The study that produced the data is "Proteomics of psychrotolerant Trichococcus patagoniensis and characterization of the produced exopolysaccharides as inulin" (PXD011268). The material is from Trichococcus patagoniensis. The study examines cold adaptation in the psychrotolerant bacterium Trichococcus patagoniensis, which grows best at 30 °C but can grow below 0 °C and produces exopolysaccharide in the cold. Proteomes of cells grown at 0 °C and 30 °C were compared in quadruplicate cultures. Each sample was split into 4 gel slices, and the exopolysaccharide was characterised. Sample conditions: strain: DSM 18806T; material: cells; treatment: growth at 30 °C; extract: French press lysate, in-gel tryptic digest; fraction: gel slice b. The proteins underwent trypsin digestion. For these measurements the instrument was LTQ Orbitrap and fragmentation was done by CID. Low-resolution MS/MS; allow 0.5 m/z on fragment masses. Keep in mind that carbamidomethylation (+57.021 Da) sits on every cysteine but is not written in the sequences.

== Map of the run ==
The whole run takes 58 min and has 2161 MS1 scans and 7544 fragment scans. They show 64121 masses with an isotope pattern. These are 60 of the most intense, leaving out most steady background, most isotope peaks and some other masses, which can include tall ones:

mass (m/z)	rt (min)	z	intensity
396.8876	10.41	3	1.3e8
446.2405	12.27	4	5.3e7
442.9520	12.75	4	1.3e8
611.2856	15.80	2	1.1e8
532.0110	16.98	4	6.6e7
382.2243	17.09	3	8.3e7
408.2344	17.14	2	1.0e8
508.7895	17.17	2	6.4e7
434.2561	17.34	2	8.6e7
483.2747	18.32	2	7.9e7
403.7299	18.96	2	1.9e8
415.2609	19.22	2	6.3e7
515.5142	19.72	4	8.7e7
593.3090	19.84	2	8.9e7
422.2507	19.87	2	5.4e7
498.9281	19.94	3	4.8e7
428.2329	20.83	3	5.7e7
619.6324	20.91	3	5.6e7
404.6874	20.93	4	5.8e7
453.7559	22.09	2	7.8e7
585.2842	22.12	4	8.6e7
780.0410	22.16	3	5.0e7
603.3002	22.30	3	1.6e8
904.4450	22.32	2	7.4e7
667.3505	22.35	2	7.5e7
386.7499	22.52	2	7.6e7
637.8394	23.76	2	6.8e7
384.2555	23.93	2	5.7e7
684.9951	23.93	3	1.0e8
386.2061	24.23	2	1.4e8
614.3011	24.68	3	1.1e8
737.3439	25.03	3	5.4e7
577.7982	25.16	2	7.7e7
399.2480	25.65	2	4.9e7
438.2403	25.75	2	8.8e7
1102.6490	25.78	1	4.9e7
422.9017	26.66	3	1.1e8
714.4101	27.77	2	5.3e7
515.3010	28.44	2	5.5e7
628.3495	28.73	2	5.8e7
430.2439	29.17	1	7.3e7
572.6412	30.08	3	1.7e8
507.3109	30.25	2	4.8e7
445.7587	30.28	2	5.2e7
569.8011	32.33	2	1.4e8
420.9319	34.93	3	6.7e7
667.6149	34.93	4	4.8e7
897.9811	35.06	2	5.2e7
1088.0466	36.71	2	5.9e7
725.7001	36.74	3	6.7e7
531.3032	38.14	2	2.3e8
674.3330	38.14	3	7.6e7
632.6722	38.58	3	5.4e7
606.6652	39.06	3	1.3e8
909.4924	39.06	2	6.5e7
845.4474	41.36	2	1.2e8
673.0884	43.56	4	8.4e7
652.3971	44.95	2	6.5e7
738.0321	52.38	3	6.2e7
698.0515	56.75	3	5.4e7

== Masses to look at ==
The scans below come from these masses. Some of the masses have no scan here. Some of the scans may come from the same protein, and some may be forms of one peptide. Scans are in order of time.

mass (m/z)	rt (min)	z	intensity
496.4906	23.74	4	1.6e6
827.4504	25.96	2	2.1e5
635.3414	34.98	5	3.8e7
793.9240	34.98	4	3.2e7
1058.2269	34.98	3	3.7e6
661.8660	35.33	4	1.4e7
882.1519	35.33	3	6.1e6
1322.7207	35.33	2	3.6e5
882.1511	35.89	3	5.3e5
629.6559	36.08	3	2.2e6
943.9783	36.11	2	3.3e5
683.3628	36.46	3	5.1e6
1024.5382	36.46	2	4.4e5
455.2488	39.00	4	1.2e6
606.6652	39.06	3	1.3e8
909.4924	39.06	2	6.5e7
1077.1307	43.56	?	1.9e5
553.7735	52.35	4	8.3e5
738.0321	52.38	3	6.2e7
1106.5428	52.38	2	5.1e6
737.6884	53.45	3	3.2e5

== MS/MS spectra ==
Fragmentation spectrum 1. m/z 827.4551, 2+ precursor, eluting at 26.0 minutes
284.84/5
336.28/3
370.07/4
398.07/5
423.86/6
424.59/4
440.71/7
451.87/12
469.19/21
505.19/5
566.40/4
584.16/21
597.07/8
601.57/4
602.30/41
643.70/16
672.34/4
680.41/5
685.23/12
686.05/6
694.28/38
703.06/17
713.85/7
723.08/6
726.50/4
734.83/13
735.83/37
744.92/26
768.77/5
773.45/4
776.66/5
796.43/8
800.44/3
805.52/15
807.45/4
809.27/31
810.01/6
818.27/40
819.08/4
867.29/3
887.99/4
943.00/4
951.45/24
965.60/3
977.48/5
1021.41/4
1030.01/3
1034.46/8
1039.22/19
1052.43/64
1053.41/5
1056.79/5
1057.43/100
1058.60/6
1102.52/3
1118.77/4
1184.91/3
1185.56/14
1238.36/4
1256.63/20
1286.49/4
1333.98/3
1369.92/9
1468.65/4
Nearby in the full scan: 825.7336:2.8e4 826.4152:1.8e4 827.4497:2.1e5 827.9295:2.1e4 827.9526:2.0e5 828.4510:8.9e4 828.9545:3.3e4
Putative IDs:
- GQVLAKPGSITPHTTF 99%
Protein: Elongation factor Tu (tuf, A0A2T5IP87)
Assigned peaks: 370.07 is a4 | 398.07 is b4 | 469.19 is b5 | 505.19 is y4 | 584.16 is y5-H2O or y11-H2O(2+) | 602.30 is y5 | 643.70 is b13(2+) | 685.23 is y6-H2O or y13(2+) | 694.28 is b7 | 703.06 is y6 | 734.83 is y14(2+) | 744.92 is b15(2+) | 818.27 is p-H2O(2+) | 951.45 is b10 | 1034.46 is b11-H2O | 1052.43 is b11 | 1053.41 is b11 13C | 1057.43 is y10 | 1058.60 is y10 13C | 1185.56 is y11 | 1256.63 is y12 | 1286.49 is b13 | 1369.92 is y13 or b14-H2O | 1468.65 is y14

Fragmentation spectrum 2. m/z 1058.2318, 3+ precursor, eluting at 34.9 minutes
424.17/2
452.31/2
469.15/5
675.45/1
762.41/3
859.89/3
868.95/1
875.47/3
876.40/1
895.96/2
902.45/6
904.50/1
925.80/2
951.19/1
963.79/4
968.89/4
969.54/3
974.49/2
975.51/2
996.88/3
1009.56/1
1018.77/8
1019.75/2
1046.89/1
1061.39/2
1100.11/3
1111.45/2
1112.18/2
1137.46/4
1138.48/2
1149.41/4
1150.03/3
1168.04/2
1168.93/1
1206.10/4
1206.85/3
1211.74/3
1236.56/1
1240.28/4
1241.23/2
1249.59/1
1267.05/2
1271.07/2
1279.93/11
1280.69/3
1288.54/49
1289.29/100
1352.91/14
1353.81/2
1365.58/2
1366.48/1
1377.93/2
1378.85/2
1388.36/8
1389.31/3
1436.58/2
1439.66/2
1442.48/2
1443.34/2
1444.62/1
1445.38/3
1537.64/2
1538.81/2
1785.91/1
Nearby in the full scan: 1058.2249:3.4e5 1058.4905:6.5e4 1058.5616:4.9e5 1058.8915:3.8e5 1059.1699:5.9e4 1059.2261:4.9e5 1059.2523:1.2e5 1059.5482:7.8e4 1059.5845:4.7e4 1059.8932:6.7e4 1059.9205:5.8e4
Putative IDs:
- GQVLAKPGSITPHTTFTAEVYVLSKEEGGR 99%
Protein: Elongation factor Tu (tuf, A0A2T5IP87)
Assigned peaks: 469.15 is b5 | 762.41 is y7 | 875.47 is y8 | 876.40 is y8 13C | 963.79 is y27(3+) | 968.89 is b19(2+) | 974.49 is y9 | 975.51 is y9 13C | 1018.77 is b20(2+) | 1061.39 is y19(2+) | 1100.11 is b21(2+) | 1137.46 is y10 | 1138.48 is y10 13C | 1206.10 is b23(2+) | 1211.74 is y22(2+) | 1240.28 is y23(2+) | 1279.93 is y24-H2O(2+) | 1288.54 is y24(2+) | 1352.91 is y25(2+) | 1365.58 is y12 | 1366.48 is y12 13C | 1388.36 is y26(2+)

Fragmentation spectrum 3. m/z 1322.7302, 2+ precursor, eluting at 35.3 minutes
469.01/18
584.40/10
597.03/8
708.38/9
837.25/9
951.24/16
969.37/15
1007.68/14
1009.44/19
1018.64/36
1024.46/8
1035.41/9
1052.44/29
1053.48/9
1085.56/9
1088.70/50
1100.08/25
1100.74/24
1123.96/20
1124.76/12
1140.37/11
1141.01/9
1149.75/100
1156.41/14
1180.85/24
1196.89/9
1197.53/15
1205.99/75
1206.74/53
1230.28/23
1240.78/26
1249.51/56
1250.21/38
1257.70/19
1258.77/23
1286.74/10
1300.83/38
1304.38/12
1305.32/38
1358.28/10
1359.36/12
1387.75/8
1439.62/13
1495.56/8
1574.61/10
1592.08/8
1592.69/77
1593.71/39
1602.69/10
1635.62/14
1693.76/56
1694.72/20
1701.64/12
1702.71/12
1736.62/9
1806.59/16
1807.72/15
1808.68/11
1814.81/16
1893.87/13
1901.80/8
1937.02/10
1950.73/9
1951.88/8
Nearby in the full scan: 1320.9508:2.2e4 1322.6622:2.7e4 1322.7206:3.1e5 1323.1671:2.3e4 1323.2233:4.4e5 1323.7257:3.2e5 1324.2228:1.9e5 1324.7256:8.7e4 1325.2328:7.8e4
Compared with scan 2, the neutral mass is about 528.23 Da lighter. Shared peaks include that scan's b5, b20(2+), b21(2+) and b23(2+). Shifted by that mass, divided by the ion's charge: that scan's y12 to 837.25 (y7 here), y25(2+) to 1088.70 (y20(2+) here), y26(2+) to 1123.96 (y21(2+) here).
Putative IDs:
- GQVLAKPGSITPHTTFTAEVYVLSK 99%
Protein: Elongation factor Tu (tuf, A0A2T5IP87)
Assigned peaks: 469.01 is b5 | 597.03 is b6 | 708.38 is y6 | 837.25 is y7 | 951.24 is b10 | 1009.44 is y9 | 1018.64 is b20(2+) | 1035.41 is b11-NH3 | 1052.44 is b11 | 1053.48 is b11 13C | 1088.70 is y20(2+) | 1100.08 is b21(2+) | 1123.96 is y21(2+) | 1149.75 is b12 or b22(2+) | 1156.41 is y10 | 1180.85 is y22(2+) | 1205.99 is b23(2+) | 1230.28 is y23(2+) | 1249.51 is b24(2+) | 1257.70 is y11 | 1286.74 is b13 | 1387.75 is b14 | 1495.56 is y13 | 1592.69 is y14 | 1593.71 is y14 13C | 1635.62 is b16 | 1693.76 is y15 | 1694.72 is y15 13C | 1736.62 is b17 | 1893.87 is y17 | 1937.02 is b19 | 1950.73 is y18 | 1951.88 is y18 13C

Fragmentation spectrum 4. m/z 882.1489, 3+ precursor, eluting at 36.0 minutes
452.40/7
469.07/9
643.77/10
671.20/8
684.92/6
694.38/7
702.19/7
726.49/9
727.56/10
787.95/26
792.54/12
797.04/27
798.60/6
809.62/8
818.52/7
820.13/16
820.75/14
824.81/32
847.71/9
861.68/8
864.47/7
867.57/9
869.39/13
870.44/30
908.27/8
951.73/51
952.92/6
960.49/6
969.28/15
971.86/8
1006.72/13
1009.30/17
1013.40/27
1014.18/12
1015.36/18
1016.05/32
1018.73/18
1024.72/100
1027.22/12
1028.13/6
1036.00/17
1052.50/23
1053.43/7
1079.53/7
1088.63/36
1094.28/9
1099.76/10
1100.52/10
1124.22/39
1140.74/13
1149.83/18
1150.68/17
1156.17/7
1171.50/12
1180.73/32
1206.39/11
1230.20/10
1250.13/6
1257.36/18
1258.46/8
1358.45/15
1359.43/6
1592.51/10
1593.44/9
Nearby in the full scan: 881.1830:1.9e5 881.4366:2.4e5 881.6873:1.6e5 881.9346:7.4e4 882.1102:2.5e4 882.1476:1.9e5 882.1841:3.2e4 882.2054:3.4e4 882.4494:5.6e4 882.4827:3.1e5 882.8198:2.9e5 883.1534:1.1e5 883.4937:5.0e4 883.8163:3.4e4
Same neutral mass as scan 3, at another charge. Shared peaks include scan 3's b23(2+), y9, y11, y14, y20(2+), y21(2+), y22(2+) and y23(2+).
Putative IDs:
- GQVLAKPGSITPHTTFTAEVYVLSK 99%
Protein: Elongation factor Tu (tuf, A0A2T5IP87)
Assigned peaks: 469.07 is b5 | 643.77 is b13(2+) | 797.04 is y14(2+) | 818.52 is b16(2+) | 847.71 is y15(2+) | 869.39 is b17(2+) | 908.27 is y8 | 969.28 is b19(2+) | 1009.30 is y9 | 1015.36 is y19-H2O(2+) | 1018.73 is b20(2+) | 1024.72 is y19(2+) | 1052.50 is b11 | 1053.43 is b11 13C | 1079.53 is y20-H2O(2+) | 1088.63 is y20(2+) | 1099.76 is b21(2+) | 1124.22 is y21(2+) | 1149.83 is b22(2+) | 1171.50 is y22-H2O(2+) | 1180.73 is y22(2+) | 1206.39 is b23(2+) | 1230.20 is y23(2+) | 1250.13 is b24(2+) | 1257.36 is y11 | 1258.46 is y11 13C | 1358.45 is y12 | 1359.43 is y12 13C | 1592.51 is y14 | 1593.44 is y14 13C

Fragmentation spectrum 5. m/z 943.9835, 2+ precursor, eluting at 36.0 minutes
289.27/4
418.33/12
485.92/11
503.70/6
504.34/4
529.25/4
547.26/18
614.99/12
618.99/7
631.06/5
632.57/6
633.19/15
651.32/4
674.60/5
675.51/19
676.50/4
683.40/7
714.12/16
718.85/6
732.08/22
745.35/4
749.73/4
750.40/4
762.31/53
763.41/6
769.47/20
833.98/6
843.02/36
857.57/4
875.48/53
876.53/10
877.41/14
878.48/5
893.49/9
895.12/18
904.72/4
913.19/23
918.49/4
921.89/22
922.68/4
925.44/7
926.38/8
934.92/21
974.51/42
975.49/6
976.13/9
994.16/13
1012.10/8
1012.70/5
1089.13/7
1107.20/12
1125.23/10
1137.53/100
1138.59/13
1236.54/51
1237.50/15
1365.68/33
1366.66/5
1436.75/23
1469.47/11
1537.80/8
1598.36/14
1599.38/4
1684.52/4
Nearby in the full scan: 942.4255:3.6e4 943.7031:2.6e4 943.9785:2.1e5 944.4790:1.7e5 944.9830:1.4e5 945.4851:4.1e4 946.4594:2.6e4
Against scan 2, the neutral mass is about 1285.72 Da lighter. Shared peaks include that scan's y7, y8, y9, y10 and y12.
Putative IDs:
- TTFTAEVYVLSKEEGGR 99%
Protein: Elongation factor Tu (tuf, A0A2T5IP87)
Assigned peaks: 289.27 is y3 | 418.33 is y4 | 504.34 is b5-H2O | 529.25 is y5-H2O | 547.26 is y5 | 618.99 is y11(2+) | 633.19 is b6-H2O | 651.32 is b6 | 675.51 is y6 | 676.50 is y6 13C | 683.40 is y12(2+) | 718.85 is y13(2+) | 745.35 is y7-NH3 | 750.40 is b7 | 762.31 is y7 | 763.41 is y7 13C | 769.47 is y14(2+) | 833.98 is y15-H2O(2+) | 843.02 is y15(2+) | 857.57 is y8-H2O | 875.48 is y8 | 876.53 is y8 13C | 893.49 is y16(2+) | 934.92 is p-H2O(2+) | 974.51 is y9 | 975.49 is y9 13C | 1137.53 is y10 | 1138.59 is y10 13C | 1236.54 is y11 | 1237.50 is y11 13C | 1365.68 is y12 | 1366.66 is y12 13C | 1436.75 is y13 | 1537.80 is y14

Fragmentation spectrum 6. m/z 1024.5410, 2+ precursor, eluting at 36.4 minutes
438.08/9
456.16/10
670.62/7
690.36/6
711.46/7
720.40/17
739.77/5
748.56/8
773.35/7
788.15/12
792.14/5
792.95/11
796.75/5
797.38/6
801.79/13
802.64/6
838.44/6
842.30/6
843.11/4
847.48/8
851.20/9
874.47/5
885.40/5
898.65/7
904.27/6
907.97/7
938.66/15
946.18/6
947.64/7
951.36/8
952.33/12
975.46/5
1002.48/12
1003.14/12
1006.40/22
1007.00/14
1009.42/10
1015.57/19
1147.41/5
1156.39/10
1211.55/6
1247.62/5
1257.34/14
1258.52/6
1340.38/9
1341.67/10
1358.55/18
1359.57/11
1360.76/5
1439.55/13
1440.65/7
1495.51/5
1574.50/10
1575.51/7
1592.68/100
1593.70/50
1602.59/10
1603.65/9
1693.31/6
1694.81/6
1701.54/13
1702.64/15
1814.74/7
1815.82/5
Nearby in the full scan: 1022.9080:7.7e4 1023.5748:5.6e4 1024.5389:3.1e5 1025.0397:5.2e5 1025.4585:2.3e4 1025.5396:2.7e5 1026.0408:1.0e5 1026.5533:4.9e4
Relative to scan 4, this peptide measures about 596.36 Da lighter. Shared peaks include that scan's y9, y12, y14, y14(2+) and y15(2+). Shifted by that mass, divided by the ion's charge: that scan's b11 to 456.16 (b5 here), b20(2+) to 720.40 (b14(2+) here), b21(2+) to 801.79 (b15(2+) here), b22(2+) to 851.20 (b16(2+) here).
Putative IDs:
- PGSITPHTTFTAEVYVLSK 99%
Protein: Elongation factor Tu (tuf, A0A2T5IP87)
Assigned peaks: 438.08 is b5-H2O | 456.16 is b5 | 720.40 is b14(2+) | 773.35 is b8-H2O | 796.75 is y14(2+) | 801.79 is b15(2+) | 838.44 is y15-H2O(2+) | 847.48 is y15(2+) | 851.20 is b16(2+) | 951.36 is b18(2+) | 1009.42 is y9 | 1015.57 is p-H2O(2+) | 1156.39 is y10 | 1211.55 is b12 | 1340.38 is b13 | 1358.55 is y12 | 1359.57 is y12 13C | 1439.55 is b14 | 1440.65 is b14 13C | 1495.51 is y13 | 1592.68 is y14 | 1593.70 is y14 13C | 1602.59 is b15 | 1603.65 is b15 13C | 1701.54 is b16 | 1702.64 is b16 13C | 1814.74 is b17 | 1815.82 is b17 13C

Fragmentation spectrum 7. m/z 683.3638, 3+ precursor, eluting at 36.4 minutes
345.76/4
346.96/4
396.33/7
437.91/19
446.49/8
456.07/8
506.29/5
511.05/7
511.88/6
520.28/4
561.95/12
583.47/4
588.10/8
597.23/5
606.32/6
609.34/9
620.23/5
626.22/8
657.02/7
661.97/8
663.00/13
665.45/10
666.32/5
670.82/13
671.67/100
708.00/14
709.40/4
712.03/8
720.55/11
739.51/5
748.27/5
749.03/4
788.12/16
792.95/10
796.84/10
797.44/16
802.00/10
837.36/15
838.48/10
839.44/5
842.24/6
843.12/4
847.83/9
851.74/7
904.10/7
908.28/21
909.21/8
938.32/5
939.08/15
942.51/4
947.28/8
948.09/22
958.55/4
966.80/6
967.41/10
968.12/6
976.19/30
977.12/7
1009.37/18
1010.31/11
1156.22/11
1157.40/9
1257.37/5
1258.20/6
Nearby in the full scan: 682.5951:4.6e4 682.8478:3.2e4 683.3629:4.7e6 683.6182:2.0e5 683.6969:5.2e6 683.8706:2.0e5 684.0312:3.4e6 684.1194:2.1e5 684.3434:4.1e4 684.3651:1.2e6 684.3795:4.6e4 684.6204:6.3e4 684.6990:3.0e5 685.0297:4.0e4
The same neutral mass as scan 6, in a different charge state and at about the same time. The peaks in common include scan 6's b5, b14(2+), b15(2+), y9, y14(2+) and y15(2+).
Putative IDs:
- PGSITPHTTFTAEVYVLSK 99%
Protein: Elongation factor Tu (tuf, A0A2T5IP87)
Assigned peaks: 446.49 is b9(2+) | 456.07 is b5 | 520.28 is b10(2+) | 606.32 is b12(2+) | 609.34 is y5 | 670.82 is b13(2+) or y12-H2O(2+) | 671.67 is y12-NH3(2+) | 708.00 is y6 | 720.55 is b14(2+) | 748.27 is y13(2+) | 792.95 is b15-H2O(2+) | 796.84 is y14(2+) | 802.00 is b15(2+) | 837.36 is y7 | 847.83 is y15(2+) | 908.28 is y8 | 909.21 is y8 13C | 947.28 is y17(2+) | 976.19 is y18(2+) | 1009.37 is y9 | 1010.31 is y9 13C | 1257.37 is y11

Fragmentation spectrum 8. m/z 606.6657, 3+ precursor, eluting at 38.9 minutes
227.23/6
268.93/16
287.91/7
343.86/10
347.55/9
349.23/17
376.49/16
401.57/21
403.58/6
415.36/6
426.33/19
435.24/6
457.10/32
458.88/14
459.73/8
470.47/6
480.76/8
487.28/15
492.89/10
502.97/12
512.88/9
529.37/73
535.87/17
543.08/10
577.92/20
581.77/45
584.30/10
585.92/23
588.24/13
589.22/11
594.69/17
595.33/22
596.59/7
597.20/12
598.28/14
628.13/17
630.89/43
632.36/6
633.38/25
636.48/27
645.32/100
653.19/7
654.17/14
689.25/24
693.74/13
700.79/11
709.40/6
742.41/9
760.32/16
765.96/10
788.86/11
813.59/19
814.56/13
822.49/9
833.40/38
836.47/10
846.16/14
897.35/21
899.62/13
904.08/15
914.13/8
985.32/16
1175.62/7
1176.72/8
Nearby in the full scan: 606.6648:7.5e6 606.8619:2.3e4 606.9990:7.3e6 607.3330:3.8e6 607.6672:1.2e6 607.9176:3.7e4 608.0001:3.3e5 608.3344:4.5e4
Putative IDs:
- KLLDYAEAGDNVGALLR 99%
Protein: Elongation factor Tu (tuf, A0A2T5IP87)
Assigned peaks: 470.47 is b4 | 529.37 is y5 | 633.38 is b5 | 636.48 is b12-H2O(2+) | 645.32 is b12(2+) | 709.40 is b14(2+) | 742.41 is y7 | 765.96 is b15(2+) | 788.86 is y15(2+) | 813.59 is b16-H2O(2+) | 822.49 is b16(2+) | 833.40 is b7 | 985.32 is y10

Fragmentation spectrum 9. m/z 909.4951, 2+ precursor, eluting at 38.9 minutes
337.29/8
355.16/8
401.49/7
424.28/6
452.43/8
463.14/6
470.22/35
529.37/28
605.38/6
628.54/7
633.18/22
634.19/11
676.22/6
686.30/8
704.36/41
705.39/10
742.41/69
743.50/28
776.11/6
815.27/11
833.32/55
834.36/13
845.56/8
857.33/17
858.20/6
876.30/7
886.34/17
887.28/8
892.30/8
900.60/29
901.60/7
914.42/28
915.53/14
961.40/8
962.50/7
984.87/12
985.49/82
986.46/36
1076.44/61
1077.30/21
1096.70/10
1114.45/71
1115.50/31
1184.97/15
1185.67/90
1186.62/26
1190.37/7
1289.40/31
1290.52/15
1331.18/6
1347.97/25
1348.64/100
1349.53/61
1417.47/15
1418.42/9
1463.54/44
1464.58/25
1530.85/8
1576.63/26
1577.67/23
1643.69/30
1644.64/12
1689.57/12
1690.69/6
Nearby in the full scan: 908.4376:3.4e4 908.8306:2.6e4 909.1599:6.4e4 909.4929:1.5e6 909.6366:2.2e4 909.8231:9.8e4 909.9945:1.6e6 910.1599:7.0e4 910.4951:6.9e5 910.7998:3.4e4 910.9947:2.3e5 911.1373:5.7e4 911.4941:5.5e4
Same neutral mass as scan 8, at another charge and at about the same time. The peaks in common include scan 8's b4, b5, b7, y5, y7 and y10.
Putative IDs:
- KLLDYAEAGDNVGALLR 99%
Protein: Elongation factor Tu (tuf, A0A2T5IP87)
Assigned peaks: 337.29 is b3-H2O | 355.16 is b3 | 470.22 is b4 | 529.37 is y5 | 605.38 is a5 | 633.18 is b5 | 634.19 is b5 13C | 676.22 is a6 | 686.30 is b6-H2O | 704.36 is b6 | 705.39 is b6 13C | 742.41 is y7 | 743.50 is y7 13C | 815.27 is b7-H2O | 833.32 is b7 | 834.36 is b7 13C | 845.56 is y16(2+) | 857.33 is y8 | 858.20 is y8 13C | 886.34 is b8-H2O | 900.60 is p-H2O(2+) | 914.42 is y9 | 915.53 is y9 13C | 961.40 is b9 | 985.49 is y10 | 986.46 is y10 13C | 1076.44 is b10 | 1077.30 is b10 13C | 1114.45 is y11 | 1115.50 is y11 13C | 1185.67 is y12 | 1186.62 is y12 13C | 1190.37 is b11 | 1348.64 is y13 | 1349.53 is y13 13C | 1417.47 is b14 | 1418.42 is b14 13C | 1463.54 is y14 | 1464.58 is y14 13C | 1530.85 is b15 | 1576.63 is y15 | 1577.67 is y15 13C | 1643.69 is b16 | 1644.64 is b16 13C

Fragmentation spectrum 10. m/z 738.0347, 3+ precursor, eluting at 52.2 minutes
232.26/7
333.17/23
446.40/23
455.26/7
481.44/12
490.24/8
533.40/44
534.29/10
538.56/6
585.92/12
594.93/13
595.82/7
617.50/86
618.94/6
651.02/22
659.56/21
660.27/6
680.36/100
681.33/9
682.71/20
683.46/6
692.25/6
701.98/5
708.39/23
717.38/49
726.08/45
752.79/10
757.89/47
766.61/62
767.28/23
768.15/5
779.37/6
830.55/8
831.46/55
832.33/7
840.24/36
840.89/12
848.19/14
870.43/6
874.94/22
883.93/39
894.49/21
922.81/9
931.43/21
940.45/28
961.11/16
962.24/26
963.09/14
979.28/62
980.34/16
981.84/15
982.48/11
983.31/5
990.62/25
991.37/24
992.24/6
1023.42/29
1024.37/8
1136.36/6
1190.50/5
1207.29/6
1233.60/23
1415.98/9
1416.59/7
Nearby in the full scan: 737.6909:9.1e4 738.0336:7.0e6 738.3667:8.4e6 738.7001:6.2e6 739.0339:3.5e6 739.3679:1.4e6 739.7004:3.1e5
Putative IDs:
- QTDKPFMMPIEDVFSITGR 99%
Protein: Elongation factor Tu (tuf, A0A2T5IP87)
Assigned peaks: 232.26 is y2 | 333.17 is y3 | 446.40 is y4 | 455.26 is b4-H2O | 490.24 is b8(2+) | 533.40 is y5 | 534.29 is y5 13C | 538.56 is b9(2+) | 617.50 is y11(2+) | 651.02 is b11-H2O(2+) | 660.27 is b11(2+) | 680.36 is y6 | 681.33 is y6 13C | 682.71 is y12(2+) | 708.39 is b12-H2O(2+) | 717.38 is b6 or b12(2+) | 757.89 is b13-H2O(2+) | 766.61 is b13(2+) | 779.37 is y7 | 831.46 is b14-H2O(2+) or b7-NH3 | 840.24 is b14(2+) | 848.19 is b7 | 870.43 is y15(2+) | 874.94 is b15-H2O(2+) | 883.93 is b15(2+) | 894.49 is y8 | 931.43 is b16-H2O(2+) | 940.45 is b16(2+) | 979.28 is b8 | 980.34 is b8 13C | 991.37 is b17(2+) | 1023.42 is y9 | 1024.37 is y9 13C | 1233.60 is y11 | 1416.59 is b12-NH3

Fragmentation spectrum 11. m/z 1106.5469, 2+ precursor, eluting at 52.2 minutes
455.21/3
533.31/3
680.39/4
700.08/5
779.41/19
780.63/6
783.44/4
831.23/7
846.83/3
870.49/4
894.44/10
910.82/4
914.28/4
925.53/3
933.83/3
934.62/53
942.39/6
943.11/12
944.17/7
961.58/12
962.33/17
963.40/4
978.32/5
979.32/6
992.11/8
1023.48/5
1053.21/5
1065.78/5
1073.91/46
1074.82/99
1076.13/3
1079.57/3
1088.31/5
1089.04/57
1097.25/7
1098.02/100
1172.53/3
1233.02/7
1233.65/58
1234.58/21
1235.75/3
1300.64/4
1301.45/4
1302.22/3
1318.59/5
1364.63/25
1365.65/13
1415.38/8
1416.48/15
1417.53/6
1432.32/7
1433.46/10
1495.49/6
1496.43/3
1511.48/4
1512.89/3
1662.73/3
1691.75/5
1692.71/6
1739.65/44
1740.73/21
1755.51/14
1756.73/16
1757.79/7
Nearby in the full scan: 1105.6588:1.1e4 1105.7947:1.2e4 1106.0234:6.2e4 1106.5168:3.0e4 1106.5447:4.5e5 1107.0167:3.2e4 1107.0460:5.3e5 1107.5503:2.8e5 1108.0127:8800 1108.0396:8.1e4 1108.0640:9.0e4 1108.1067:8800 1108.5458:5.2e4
Same neutral mass as scan 10, in a different charge state and at about the same time. Recurring here: scan 10's b8, y5, y6, y7, y8, y9, y11 and y15(2+).
Putative IDs:
- QTDKPFMMPIEDVFSITGR 99%
Protein: Elongation factor Tu (tuf, A0A2T5IP87)
Assigned peaks: 455.21 is b4-H2O | 533.31 is y5 | 680.39 is y6 | 779.41 is y7 | 831.23 is b7-NH3 | 870.49 is y15(2+) | 894.44 is y8 | 934.62 is y16(2+) | 961.58 is b8-H2O | 962.33 is b8-NH3 | 963.40 is b8-NH3 13C | 979.32 is b8 | 992.11 is y17(2+) | 1023.48 is y9 | 1172.53 is b10-NH3 | 1233.65 is y11 | 1234.58 is y11 13C | 1300.64 is b11-H2O | 1318.59 is b11 | 1364.63 is y12 | 1365.65 is y12 13C | 1416.48 is b12-NH3 | 1417.53 is b12-NH3 13C | 1433.46 is b12 | 1662.73 is b14-NH3 | 1739.65 is y15 | 1740.73 is y15 13C

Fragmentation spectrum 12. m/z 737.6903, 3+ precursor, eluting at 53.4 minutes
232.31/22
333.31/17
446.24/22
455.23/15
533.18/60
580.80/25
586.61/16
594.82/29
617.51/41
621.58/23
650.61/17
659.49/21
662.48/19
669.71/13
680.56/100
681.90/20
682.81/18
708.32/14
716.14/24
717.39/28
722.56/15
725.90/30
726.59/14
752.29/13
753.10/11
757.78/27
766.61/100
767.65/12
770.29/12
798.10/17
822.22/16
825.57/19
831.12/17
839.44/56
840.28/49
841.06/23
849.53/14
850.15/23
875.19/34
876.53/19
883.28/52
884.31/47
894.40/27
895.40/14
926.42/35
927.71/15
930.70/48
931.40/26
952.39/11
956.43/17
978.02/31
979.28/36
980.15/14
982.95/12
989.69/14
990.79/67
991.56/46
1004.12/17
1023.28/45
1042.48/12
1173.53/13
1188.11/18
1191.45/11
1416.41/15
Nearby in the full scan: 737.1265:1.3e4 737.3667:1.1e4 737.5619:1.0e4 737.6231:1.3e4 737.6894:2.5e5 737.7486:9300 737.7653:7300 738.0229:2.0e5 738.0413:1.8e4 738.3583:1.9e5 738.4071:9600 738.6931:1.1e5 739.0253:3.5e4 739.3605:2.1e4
Relative to scan 11, the neutral mass is about 1.03 Da lighter. Recurring here: that scan's y5, y6, y8 and y9.
Putative IDs:
- [-17.0265]-QTDKPFM[+15.9949]MPIEDVFSITGR 55%
- [-17.0265]-QTDKPFMM[+15.9949]PIEDVFSITGR 45%
Protein: Elongation factor Tu (tuf, A0A2T5IP87)
Assigned peaks for the first candidate: 333.31 is y3 | 446.24 is y4 | 533.18 is y5 | 594.82 is b10(2+) | 617.51 is y11(2+) | 659.49 is b11(2+) | 680.56 is y6 | 766.61 is b13(2+) | 883.28 is b15(2+) | 894.40 is y8 | 895.40 is y8 13C | 990.79 is b17(2+) | 1023.28 is y9

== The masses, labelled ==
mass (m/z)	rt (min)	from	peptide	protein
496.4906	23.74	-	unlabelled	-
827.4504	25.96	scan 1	GQVLAKPGSITPHTTF	tuf
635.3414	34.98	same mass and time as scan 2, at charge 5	GQVLAKPGSITPHTTFTAEVYVLSKEEGGR	tuf
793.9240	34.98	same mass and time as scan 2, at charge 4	GQVLAKPGSITPHTTFTAEVYVLSKEEGGR	tuf
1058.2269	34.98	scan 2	GQVLAKPGSITPHTTFTAEVYVLSKEEGGR	tuf
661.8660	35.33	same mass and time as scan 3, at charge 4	GQVLAKPGSITPHTTFTAEVYVLSK	tuf
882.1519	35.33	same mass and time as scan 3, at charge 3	GQVLAKPGSITPHTTFTAEVYVLSK	tuf
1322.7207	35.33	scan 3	GQVLAKPGSITPHTTFTAEVYVLSK	tuf
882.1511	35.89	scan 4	GQVLAKPGSITPHTTFTAEVYVLSK	tuf
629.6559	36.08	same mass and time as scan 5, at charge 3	TTFTAEVYVLSKEEGGR	tuf
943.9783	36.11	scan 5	TTFTAEVYVLSKEEGGR	tuf
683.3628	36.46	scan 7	PGSITPHTTFTAEVYVLSK	tuf
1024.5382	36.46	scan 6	PGSITPHTTFTAEVYVLSK	tuf
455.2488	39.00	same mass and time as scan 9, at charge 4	KLLDYAEAGDNVGALLR	tuf
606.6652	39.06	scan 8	KLLDYAEAGDNVGALLR	tuf
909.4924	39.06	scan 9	KLLDYAEAGDNVGALLR	tuf
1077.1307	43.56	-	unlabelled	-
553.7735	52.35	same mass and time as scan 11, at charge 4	QTDKPFMMPIEDVFSITGR	tuf
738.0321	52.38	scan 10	QTDKPFMMPIEDVFSITGR	tuf
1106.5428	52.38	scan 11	QTDKPFMMPIEDVFSITGR	tuf
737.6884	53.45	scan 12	[-17.0265]-QTDKPFM[+15.9949]MPIEDVFSITGR (site uncertain)	tuf

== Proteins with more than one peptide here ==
- Scans 1, 2, 3, 4, 5, 6, 7, 8, 9, 10, 11 and 12: 7 peptides of Elongation factor Tu (tuf, A0A2T5IP87). These scans cover residues 206-224, 265-281 and 291-320 of its 395 residues.